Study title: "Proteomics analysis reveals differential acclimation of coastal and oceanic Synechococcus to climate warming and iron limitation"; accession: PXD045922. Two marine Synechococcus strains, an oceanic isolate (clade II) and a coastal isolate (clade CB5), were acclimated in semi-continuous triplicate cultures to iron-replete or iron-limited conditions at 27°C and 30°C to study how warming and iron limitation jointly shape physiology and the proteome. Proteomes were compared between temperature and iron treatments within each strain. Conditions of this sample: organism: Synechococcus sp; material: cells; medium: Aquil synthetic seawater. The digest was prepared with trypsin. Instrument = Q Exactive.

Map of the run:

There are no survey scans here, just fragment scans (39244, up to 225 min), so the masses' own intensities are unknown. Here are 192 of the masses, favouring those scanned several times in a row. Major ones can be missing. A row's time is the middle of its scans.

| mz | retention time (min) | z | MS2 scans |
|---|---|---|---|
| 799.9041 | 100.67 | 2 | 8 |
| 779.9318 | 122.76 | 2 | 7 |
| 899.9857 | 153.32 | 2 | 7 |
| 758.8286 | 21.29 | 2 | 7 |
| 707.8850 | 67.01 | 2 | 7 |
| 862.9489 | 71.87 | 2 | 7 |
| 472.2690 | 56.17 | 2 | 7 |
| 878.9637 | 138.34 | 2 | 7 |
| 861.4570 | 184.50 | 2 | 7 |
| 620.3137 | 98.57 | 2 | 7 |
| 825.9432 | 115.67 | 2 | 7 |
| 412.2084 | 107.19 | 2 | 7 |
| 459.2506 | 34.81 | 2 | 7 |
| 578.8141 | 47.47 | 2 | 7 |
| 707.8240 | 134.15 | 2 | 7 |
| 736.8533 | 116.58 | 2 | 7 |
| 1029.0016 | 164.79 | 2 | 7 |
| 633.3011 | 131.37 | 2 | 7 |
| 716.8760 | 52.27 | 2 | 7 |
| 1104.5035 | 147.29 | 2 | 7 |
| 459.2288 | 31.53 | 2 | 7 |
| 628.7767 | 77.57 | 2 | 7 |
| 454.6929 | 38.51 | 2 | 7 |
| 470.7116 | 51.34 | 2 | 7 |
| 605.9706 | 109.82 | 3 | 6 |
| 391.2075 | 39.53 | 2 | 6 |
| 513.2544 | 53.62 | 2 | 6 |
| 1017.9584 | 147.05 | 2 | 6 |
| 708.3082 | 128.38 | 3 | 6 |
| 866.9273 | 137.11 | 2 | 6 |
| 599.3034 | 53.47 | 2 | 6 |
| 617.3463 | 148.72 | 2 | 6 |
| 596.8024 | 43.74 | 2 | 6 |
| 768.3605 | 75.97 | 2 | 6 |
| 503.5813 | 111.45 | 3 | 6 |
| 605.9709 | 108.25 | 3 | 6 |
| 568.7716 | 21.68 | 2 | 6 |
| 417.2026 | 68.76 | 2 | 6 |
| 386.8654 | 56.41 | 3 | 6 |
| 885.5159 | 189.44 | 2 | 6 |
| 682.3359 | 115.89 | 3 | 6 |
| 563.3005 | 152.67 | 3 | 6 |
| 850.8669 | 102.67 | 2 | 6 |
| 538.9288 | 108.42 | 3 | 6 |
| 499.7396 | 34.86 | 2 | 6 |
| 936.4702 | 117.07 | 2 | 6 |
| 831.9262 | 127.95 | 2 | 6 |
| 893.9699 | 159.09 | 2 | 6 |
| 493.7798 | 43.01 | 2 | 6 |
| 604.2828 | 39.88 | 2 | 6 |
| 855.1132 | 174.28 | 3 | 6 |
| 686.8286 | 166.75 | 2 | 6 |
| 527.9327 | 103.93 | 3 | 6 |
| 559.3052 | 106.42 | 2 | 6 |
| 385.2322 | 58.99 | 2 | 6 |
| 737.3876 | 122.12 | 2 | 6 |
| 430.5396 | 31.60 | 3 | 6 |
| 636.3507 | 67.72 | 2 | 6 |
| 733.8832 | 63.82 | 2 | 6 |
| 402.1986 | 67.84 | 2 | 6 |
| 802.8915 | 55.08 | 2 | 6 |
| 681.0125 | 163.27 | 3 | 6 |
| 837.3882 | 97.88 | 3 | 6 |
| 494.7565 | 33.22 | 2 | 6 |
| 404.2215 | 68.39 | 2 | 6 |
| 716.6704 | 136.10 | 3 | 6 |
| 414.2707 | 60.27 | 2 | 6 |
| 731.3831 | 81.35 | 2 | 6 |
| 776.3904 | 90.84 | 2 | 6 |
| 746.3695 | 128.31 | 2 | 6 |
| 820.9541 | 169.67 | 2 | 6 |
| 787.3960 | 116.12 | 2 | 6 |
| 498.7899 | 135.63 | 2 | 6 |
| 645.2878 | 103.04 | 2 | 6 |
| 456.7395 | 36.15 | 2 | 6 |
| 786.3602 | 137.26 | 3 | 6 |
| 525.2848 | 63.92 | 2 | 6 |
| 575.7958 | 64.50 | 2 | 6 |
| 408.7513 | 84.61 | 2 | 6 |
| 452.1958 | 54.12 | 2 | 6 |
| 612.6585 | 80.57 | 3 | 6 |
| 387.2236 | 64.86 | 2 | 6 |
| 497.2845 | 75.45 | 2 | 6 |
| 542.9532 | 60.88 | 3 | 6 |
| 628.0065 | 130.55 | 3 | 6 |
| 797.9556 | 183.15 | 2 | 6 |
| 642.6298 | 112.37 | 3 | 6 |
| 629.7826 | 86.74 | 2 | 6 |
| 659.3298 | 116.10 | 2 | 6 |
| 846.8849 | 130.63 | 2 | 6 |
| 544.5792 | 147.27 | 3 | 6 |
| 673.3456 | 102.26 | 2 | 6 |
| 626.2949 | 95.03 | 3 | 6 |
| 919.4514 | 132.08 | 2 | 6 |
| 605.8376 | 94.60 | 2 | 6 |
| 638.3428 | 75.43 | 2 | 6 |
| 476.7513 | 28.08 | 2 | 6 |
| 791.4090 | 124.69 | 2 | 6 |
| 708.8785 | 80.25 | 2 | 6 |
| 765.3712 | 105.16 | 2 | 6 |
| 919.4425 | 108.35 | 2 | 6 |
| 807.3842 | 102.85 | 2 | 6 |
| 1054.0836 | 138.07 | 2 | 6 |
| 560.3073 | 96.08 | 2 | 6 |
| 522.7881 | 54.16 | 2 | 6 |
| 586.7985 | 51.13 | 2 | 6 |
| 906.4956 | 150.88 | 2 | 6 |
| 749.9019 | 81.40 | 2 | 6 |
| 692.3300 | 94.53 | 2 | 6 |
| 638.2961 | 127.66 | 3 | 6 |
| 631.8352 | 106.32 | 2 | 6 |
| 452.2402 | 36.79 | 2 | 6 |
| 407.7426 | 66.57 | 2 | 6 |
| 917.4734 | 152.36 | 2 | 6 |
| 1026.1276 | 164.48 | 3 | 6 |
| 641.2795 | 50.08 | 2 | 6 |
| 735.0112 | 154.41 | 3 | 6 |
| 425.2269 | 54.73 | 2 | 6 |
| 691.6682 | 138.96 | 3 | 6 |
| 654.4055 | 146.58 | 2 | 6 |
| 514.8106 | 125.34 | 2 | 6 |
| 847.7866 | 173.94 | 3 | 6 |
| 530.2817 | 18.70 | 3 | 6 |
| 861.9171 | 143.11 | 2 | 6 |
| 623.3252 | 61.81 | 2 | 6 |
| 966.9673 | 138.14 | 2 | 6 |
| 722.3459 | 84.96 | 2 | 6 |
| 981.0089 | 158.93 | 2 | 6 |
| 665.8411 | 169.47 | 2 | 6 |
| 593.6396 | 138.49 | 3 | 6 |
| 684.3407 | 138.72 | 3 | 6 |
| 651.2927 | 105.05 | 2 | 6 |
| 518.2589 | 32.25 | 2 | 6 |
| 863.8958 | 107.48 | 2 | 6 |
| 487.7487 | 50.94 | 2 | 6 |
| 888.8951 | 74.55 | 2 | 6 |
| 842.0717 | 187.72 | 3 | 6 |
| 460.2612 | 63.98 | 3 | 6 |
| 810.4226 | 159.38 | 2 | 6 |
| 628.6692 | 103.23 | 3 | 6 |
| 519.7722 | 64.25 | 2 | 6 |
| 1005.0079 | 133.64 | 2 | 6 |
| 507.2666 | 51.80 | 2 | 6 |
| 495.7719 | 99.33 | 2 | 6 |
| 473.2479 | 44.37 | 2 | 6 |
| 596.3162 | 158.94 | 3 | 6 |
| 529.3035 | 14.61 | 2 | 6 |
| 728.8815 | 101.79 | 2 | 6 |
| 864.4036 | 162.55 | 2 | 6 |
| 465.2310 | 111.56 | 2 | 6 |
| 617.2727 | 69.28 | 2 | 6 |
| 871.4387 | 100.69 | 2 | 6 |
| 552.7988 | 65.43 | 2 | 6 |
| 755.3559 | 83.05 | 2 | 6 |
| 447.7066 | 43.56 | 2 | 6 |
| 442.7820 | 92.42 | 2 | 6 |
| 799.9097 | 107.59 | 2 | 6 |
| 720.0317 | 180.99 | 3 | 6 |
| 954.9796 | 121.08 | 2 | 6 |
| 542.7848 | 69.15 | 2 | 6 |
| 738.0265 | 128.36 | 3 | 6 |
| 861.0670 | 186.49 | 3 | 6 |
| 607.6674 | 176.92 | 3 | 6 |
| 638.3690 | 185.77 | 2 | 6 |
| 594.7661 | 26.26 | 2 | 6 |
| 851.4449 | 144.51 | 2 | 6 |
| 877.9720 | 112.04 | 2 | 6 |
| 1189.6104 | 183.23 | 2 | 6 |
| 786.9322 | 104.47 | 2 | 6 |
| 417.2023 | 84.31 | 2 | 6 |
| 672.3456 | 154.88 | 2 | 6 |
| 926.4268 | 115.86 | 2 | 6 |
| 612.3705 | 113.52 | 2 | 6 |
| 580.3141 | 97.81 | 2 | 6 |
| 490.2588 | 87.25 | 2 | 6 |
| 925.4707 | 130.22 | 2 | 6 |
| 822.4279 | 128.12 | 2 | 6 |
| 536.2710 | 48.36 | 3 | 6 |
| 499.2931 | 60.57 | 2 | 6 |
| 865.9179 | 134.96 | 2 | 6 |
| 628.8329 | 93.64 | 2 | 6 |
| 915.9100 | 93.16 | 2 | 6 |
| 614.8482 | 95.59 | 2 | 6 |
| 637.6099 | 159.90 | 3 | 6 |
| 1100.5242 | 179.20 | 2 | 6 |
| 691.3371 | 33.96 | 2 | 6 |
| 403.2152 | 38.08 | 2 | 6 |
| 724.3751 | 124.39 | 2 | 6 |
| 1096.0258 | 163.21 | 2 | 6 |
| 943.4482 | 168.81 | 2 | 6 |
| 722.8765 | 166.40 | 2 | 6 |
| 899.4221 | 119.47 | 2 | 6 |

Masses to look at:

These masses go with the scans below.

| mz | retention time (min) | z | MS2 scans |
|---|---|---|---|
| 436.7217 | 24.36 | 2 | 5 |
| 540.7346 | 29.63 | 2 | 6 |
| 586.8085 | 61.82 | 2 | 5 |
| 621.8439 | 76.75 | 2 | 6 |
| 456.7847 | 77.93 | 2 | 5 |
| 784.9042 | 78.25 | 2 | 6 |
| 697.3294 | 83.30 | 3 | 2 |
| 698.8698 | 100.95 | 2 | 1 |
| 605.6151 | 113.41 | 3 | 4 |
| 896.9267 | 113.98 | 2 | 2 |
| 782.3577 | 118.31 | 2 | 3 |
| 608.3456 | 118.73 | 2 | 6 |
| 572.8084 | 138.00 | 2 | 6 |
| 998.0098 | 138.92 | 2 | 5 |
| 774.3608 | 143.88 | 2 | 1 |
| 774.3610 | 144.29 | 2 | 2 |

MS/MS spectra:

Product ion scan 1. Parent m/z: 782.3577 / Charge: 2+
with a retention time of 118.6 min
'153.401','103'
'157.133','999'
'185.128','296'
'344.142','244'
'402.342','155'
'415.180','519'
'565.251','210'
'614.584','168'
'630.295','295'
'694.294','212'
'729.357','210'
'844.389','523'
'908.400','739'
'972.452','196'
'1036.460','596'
Peak assignments: 565.25 -> y4, 694.29 -> y5, 908.40 -> y7, 1036.46 -> y8, 185.13 -> b2, 415.18 -> b4, 630.30 -> y5-CH4SO, 844.39 -> y7-CH4SO, 972.45 -> y8-CH4SO, 157.13 -> a2, 344.14 -> int IDD
Potential peptides: {"AIDDLQDVEWM[+15.9949]GR": "90%", "AIDDLQDVEW[+15.9949]MGR": "10%"}
The site of the modification is ambiguous.

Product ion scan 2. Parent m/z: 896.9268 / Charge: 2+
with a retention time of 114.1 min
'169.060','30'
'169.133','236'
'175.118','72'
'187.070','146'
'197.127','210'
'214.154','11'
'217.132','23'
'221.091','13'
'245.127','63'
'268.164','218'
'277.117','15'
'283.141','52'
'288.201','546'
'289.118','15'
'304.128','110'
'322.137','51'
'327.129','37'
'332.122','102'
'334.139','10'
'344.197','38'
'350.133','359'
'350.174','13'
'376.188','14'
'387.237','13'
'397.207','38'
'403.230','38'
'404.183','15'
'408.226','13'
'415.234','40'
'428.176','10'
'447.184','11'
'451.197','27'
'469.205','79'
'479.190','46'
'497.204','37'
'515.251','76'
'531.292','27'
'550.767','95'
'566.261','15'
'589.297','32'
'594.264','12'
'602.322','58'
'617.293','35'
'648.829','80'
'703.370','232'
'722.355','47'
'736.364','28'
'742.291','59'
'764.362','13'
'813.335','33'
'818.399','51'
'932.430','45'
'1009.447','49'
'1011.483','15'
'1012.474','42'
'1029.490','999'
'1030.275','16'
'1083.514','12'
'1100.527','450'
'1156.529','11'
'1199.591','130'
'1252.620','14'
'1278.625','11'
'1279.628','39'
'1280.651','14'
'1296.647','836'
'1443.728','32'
Peak assignments: 175.12 -> y1, 288.20 -> y2, 403.23 -> y3, 531.29 -> y4, 602.32 -> y5, 703.37 -> y6, 818.40 -> y7, 932.43 -> y8, 1029.49 -> y9, 515.25 -> y9²⁺, 1100.53 -> y10, 550.77 -> y10²⁺, 1199.59 -> y11, 1296.65 -> y12, 648.83 -> y12²⁺, 1443.73 -> y13, 722.36 -> y13²⁺, 187.07 -> b2, 350.13 -> b3, 497.20 -> b4, 764.36 -> b7, 1011.48 -> y9-H2O, 1012.47 -> y9-NH3, 1083.51 -> y10-NH3, 1278.63 -> y12-H2O, 1279.63 -> y12-NH3, 169.06 -> b2-H2O, 332.12 -> b3-H2O, 479.19 -> b4-H2O, 322.14 -> a3, 469.21 -> a4, 736.36 -> a7, 169.13 -> int PV-CO, 197.13 -> int PV, 217.13 -> int FP-CO, 221.09 -> int GY, 245.13 -> int FP, 268.16 -> int PVA, 327.13 -> int PND, 344.20 -> int FPV, 415.23 -> int FPVA, 428.18 -> int PNDT
Potential peptides: {"EGYFPVAPNDTAQDIR": "99%"}

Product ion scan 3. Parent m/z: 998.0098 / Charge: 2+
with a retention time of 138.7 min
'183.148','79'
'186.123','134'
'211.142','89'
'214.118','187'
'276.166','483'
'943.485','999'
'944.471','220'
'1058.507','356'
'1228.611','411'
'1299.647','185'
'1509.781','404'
Peak assignments: 276.17 -> y2, 943.49 -> y8, 1058.51 -> y9, 1228.61 -> y11, 1299.65 -> y12, 1509.78 -> y14, 214.12 -> b2, 186.12 -> a2, 183.15 -> int PL-CO, 211.14 -> int PL
Potential peptides: {"NVTGNPLAGIDPNEIVDTR": "90%"}

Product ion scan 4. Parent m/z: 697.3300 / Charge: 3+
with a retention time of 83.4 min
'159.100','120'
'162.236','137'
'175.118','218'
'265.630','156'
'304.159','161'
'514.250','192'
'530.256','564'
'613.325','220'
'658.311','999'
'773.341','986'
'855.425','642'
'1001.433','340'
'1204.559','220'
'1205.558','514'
Peak assignments: 175.12 -> y1, 304.16 -> y2, 530.26 -> y4, 265.63 -> y4²⁺, 658.31 -> y6, 773.34 -> y7, 613.33 -> b6, 855.43 -> b8, 1204.56 -> b11
Potential peptides: {"KGQAEVQNYADIDGAPEER": "90%"}

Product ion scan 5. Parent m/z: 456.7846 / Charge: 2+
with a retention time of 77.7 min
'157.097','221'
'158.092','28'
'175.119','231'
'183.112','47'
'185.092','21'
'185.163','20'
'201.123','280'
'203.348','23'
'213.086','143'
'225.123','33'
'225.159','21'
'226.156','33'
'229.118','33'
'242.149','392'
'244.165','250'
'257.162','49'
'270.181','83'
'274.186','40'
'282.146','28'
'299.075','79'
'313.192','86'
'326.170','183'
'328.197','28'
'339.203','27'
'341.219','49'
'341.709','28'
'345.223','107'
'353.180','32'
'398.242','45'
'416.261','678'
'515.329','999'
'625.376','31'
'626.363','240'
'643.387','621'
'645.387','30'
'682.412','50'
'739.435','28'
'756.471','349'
Peak assignments: 175.12 -> y1, 274.19 -> y2, 345.22 -> y3, 416.26 -> y4, 515.33 -> y5, 643.39 -> y6, 756.47 -> y7, 157.10 -> b2, 270.18 -> b3, 398.24 -> b4, 158.09 -> y1-NH3, 257.16 -> y2-NH3, 328.20 -> y3-NH3, 626.36 -> y6-NH3, 242.15 -> int LQ, 341.22 -> int VLQ
Potential peptides: {"GVLQVAAVR": "99%"}

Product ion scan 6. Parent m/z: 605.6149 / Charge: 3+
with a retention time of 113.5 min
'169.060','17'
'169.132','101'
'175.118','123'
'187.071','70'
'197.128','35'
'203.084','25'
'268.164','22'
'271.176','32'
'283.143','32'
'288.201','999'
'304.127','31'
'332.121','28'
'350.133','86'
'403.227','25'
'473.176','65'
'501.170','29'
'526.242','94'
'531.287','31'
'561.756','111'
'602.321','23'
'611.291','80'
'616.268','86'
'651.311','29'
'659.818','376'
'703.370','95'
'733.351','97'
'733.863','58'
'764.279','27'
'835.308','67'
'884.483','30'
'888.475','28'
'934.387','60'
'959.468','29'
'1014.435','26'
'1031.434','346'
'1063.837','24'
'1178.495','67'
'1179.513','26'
Compared with scan 2, this peptide measures about 21.98 Da heavier. The peaks in common include that scan's b2, b3, y1, y2, y3, y4, y5 and y6. Shifted by that mass, divided by the ion's charge: that scan's y9²⁺ to 526.24, y10²⁺ to 561.76, y12²⁺ to 659.82, y13²⁺ to 733.35.
Peak assignments: 175.12 -> y1, 288.20 -> y2, 403.23 -> y3, 531.29 -> y4, 602.32 -> y5, 703.37 -> y6, 526.24 -> y9²⁺, 561.76 -> y10²⁺, 611.29 -> y11²⁺, 659.82 -> y12²⁺, 733.35 -> y13²⁺, 187.07 -> b2, 350.13 -> b3, 271.18 -> y2-NH3, 651.31 -> y12-NH3²⁺, 169.06 -> b2-H2O, 332.12 -> b3-H2O, 169.13 -> int PV-CO, 197.13 -> int PV, 268.16 -> int PVA, 616.27 -> int PVAPND[+21.9819]
Potential peptides: {"EGYFPVAPNDTAQDIR plus a sodium ion in place of a proton (+21.982 Da), site not determined": "90%"}

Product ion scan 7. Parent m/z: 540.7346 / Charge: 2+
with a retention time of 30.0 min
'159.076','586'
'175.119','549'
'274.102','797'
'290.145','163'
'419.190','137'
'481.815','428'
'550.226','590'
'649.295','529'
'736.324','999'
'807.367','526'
Peak assignments: 175.12 -> y1, 290.15 -> y2, 419.19 -> y3, 550.23 -> y4, 649.30 -> y5, 736.32 -> y6, 807.37 -> y7, 159.08 -> b2, 274.10 -> b3
Potential peptides: {"TGDASVMEDR": "99%"}

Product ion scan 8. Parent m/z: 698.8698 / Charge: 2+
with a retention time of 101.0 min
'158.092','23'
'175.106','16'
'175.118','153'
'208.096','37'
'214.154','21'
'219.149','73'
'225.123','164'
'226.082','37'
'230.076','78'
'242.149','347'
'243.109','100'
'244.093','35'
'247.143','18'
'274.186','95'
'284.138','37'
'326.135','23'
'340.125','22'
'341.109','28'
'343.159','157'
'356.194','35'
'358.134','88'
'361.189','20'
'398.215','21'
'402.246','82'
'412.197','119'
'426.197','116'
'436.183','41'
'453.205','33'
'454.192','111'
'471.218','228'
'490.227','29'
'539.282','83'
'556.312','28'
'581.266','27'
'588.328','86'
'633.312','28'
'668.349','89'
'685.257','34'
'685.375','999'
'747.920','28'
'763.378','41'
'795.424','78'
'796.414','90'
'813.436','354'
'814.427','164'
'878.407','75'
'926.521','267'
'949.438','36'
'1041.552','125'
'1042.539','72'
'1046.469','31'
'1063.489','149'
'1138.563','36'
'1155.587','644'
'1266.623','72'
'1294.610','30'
Peak assignments: 175.12 -> y1, 274.19 -> y2, 402.25 -> y3, 588.33 -> y4, 685.38 -> y5, 813.44 -> y6, 926.52 -> y7, 1041.55 -> y8, 1155.59 -> y9, 242.15 -> b2, 356.19 -> b3, 471.22 -> b4, 158.09 -> y1-NH3, 668.35 -> y5-NH3, 796.41 -> y6-NH3, 1138.56 -> y9-NH3, 1266.62 -> y10-NH3, 633.31 -> y10-H2O²⁺, 225.12 -> b2-NH3, 453.21 -> b4-H2O, 454.19 -> b4-NH3, 214.15 -> a2, 230.08 -> int ND, 243.11 -> int QN, 284.14 -> int PW, 343.16 -> int NDI, 358.13 -> int QND, 412.20 -> int QPW
Potential peptides: {"LQNDIQPWQVR": "99%"}

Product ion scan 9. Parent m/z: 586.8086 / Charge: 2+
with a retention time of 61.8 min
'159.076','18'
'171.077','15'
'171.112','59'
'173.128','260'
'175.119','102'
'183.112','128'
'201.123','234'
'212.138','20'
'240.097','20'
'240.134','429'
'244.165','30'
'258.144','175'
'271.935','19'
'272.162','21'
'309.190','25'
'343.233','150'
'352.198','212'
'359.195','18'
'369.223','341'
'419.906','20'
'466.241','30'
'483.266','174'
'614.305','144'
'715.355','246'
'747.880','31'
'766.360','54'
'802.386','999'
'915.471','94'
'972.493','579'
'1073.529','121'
Peak assignments: 175.12 -> y1, 369.22 -> y3, 483.27 -> y4, 614.31 -> y5, 715.36 -> y6, 802.39 -> y7, 915.47 -> y8, 972.49 -> y9, 1073.53 -> y10, 201.12 -> b2, 258.14 -> b3, 352.20 -> y3-NH3, 466.24 -> y4-NH3, 183.11 -> b2-H2O, 240.13 -> b3-H2O, 173.13 -> a2, 159.08 -> int TG, 171.11 -> int GI, 272.16 -> int TGI, 359.20 -> int TGIS
Potential peptides: {"VTGISTMNPPR": "99%"}

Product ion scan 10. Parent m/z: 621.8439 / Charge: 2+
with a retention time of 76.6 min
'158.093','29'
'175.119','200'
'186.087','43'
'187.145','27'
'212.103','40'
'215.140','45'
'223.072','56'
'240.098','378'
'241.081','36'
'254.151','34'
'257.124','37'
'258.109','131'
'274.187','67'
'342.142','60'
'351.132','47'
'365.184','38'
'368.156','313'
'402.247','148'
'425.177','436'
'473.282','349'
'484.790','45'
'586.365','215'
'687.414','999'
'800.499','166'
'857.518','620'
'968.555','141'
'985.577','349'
Peak assignments: 175.12 -> y1, 274.19 -> y2, 402.25 -> y3, 473.28 -> y4, 586.37 -> y5, 687.41 -> y6, 800.50 -> y7, 857.52 -> y8, 985.58 -> y9, 258.11 -> b2, 158.09 -> y1-NH3, 968.56 -> y9-NH3, 240.10 -> b2-H2O, 241.08 -> b2-NH3, 368.16 -> b3-H2O, 425.18 -> b4-H2O, 186.09 -> int QG, 187.15 -> int IT-CO, 215.14 -> int IT, 257.12 -> int QQ
Potential peptides: {"EQQGITLAQVR": "99%"}

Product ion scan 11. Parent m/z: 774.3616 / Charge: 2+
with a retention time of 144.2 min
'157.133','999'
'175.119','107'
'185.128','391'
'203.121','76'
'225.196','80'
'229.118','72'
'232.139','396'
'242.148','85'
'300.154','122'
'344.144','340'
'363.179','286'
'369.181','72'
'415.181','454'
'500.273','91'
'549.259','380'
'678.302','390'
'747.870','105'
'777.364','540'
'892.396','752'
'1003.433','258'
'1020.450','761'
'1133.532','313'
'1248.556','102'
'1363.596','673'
Relative to scan 1, the neutral mass is about 15.99 Da lighter. Shared peaks include that scan's b2 and b4. Moved by the same mass: that scan's y4 to 549.26, y5 to 678.30, y7 to 892.40, y8 to 1020.45.
Peak assignments: 175.12 -> y1, 232.14 -> y2, 363.18 -> y3, 549.26 -> y4, 678.30 -> y5, 777.36 -> y6, 892.40 -> y7, 1020.45 -> y8, 1133.53 -> y9, 1248.56 -> y10, 1363.60 -> y11, 185.13 -> b2, 300.15 -> b3, 415.18 -> b4, 1003.43 -> y8-NH3, 157.13 -> a2, 229.12 -> int ID, 242.15 -> int LQ, 344.14 -> int IDD
Potential peptides: {"AIDDLQDVEWMGR": "99%"}

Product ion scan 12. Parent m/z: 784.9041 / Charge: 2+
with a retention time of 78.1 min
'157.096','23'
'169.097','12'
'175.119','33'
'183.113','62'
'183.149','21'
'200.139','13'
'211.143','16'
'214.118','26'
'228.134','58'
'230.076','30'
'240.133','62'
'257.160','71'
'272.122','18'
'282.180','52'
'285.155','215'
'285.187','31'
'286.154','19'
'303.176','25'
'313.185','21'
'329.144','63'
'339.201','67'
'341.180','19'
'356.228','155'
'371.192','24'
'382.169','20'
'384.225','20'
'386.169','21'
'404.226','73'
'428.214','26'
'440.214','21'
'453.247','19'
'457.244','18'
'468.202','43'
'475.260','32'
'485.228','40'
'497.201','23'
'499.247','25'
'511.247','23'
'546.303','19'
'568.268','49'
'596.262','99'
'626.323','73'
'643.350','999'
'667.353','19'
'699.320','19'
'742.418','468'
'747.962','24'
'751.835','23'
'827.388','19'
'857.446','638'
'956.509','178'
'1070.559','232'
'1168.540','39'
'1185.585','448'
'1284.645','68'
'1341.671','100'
Peak assignments: 175.12 -> y1, 303.18 -> y2, 404.23 -> y3, 475.26 -> y4, 546.30 -> y5, 643.35 -> y6, 742.42 -> y7, 857.45 -> y8, 956.51 -> y9, 1070.56 -> y10, 1185.59 -> y11, 1284.65 -> y12, 1341.67 -> y13, 228.13 -> b3, 285.16 -> b4, 384.23 -> b5, 499.25 -> b6, 827.39 -> b9, 286.15 -> y2-NH3, 626.32 -> y6-NH3, 596.26 -> b7-NH3, 200.14 -> a3, 257.16 -> a4, 356.23 -> a5, 157.10 -> int GV, 169.10 -> int PA, 214.12 -> int NV, 230.08 -> int DN, 240.13 -> int PAA, 272.12 -> int GVD, 313.19 -> int GVGV, 329.14 -> int VDN, 339.20 -> int VPAA, 341.18 -> int PAAT, 371.19 -> int VGVD, 386.17 -> int GVDN, 428.21 -> int VDNV
Potential peptides: {"AGVGVDNVDVPAATQR": "99%"}

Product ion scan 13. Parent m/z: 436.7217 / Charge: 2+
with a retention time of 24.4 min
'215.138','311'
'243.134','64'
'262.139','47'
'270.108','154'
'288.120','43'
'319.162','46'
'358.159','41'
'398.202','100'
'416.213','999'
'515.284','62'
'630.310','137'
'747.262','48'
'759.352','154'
Peak assignments: 262.14 -> y2, 319.16 -> y3, 416.21 -> y4, 515.28 -> y5, 630.31 -> y6, 759.35 -> y7, 243.13 -> b2, 358.16 -> b3, 398.20 -> y4-H2O, 215.14 -> a2, 270.11 -> int PGD
Potential peptides: {"IEDVPGDK": "99%"}

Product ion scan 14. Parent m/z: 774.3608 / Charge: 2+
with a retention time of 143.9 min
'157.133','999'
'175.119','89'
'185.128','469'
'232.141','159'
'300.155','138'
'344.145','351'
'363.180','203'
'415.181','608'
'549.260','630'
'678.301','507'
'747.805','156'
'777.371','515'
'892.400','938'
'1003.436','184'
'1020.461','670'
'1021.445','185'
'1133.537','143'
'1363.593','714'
Same precursor as scan 11 and at about the same time. Shared peaks include that scan's y3, y4, y5, y6, y7, y8, y9 and y11.
Peak assignments: 175.12 -> y1, 232.14 -> y2, 363.18 -> y3, 549.26 -> y4, 678.30 -> y5, 777.37 -> y6, 892.40 -> y7, 1020.46 -> y8, 1133.54 -> y9, 1363.59 -> y11, 185.13 -> b2, 300.16 -> b3, 415.18 -> b4, 1003.44 -> y8-NH3, 157.13 -> a2, 344.15 -> int IDD
Potential peptides: {"AIDDLQDVEWMGR": "99%"}

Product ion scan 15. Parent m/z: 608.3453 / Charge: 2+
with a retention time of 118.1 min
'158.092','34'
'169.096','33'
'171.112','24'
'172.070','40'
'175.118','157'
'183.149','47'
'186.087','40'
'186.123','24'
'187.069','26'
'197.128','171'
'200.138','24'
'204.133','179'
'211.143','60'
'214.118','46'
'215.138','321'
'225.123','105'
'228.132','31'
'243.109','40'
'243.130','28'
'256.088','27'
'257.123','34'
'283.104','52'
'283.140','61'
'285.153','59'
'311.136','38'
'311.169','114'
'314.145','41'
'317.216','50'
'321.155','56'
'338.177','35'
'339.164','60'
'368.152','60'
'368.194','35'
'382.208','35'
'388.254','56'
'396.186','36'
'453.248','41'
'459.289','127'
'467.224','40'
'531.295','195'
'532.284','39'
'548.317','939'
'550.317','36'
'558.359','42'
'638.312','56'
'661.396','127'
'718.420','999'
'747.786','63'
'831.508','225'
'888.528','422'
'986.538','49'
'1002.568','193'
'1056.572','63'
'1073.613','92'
Peak assignments: 175.12 -> y1, 338.18 -> y2, 548.32 -> y4, 661.40 -> y5, 718.42 -> y6, 831.51 -> y7, 888.53 -> y8, 1002.57 -> y9, 1073.61 -> y10, 214.12 -> b3, 158.09 -> y1-NH3, 321.16 -> y2-NH3, 531.30 -> y4-NH3, 1056.57 -> y10-NH3, 311.14 -> b4-NH3, 368.15 -> b5-NH3, 186.12 -> a3, 171.11 -> int GL, 172.07 -> int NG, 183.15 -> int IP-CO, 186.09 -> int AN, 211.14 -> int IP, 228.13 -> int GLG, 243.11 -> int ANG, 257.12 -> int AAN, 285.15 -> int NGL, 314.15 -> int AANG
Potential peptides: {"AAANGLGIPLYR": "65%", "AAANGLGLPLYR": "35%"}
I/L variants: identical fragment masses.

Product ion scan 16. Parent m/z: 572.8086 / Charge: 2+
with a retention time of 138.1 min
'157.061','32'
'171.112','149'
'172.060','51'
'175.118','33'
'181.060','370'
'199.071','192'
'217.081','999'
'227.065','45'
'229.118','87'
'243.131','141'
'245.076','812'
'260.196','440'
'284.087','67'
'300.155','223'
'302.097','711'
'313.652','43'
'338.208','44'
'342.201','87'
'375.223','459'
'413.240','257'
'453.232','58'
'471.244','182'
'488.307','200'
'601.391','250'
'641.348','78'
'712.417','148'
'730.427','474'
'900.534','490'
Peak assignments: 260.20 -> y2, 375.22 -> y3, 488.31 -> y4, 601.39 -> y5, 730.43 -> y6, 900.53 -> y8, 245.08 -> b2, 302.10 -> b3, 712.42 -> y6-H2O, 227.07 -> b2-H2O, 284.09 -> b3-H2O, 217.08 -> a2, 171.11 -> int GI, 229.12 -> int ID, 243.13 -> int IE, 300.16 -> int EGI, 342.20 -> int LID, 413.24 -> int GIEL, 471.24 -> int ELID
Potential peptides: {"DEGIELIDLK": "99%"}

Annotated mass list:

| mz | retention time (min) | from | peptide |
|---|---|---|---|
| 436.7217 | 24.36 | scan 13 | IEDVPGDK |
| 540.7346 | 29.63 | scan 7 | TGDASVMEDR |
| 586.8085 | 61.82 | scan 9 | VTGISTMNPPR |
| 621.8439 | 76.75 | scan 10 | EQQGITLAQVR |
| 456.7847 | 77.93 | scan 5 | GVLQVAAVR |
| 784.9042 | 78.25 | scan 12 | AGVGVDNVDVPAATQR |
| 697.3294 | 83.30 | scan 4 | KGQAEVQNYADIDGAPEER |
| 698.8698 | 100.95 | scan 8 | LQNDIQPWQVR |
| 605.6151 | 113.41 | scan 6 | EGYFPVAPNDTAQDIR plus a sodium ion in place of a proton (+21.982 Da), site not determined |
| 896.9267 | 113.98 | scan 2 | EGYFPVAPNDTAQDIR |
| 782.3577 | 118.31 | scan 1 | AIDDLQDVEWM[+15.9949]GR (site uncertain) |
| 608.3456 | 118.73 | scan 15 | AAANGLGIPLYR (I or L uncertain) |
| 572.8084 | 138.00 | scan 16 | DEGIELIDLK |
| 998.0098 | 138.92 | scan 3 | NVTGNPLAGIDPNEIVDTR |
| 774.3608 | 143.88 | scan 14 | AIDDLQDVEWMGR |
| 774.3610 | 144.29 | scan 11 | AIDDLQDVEWMGR |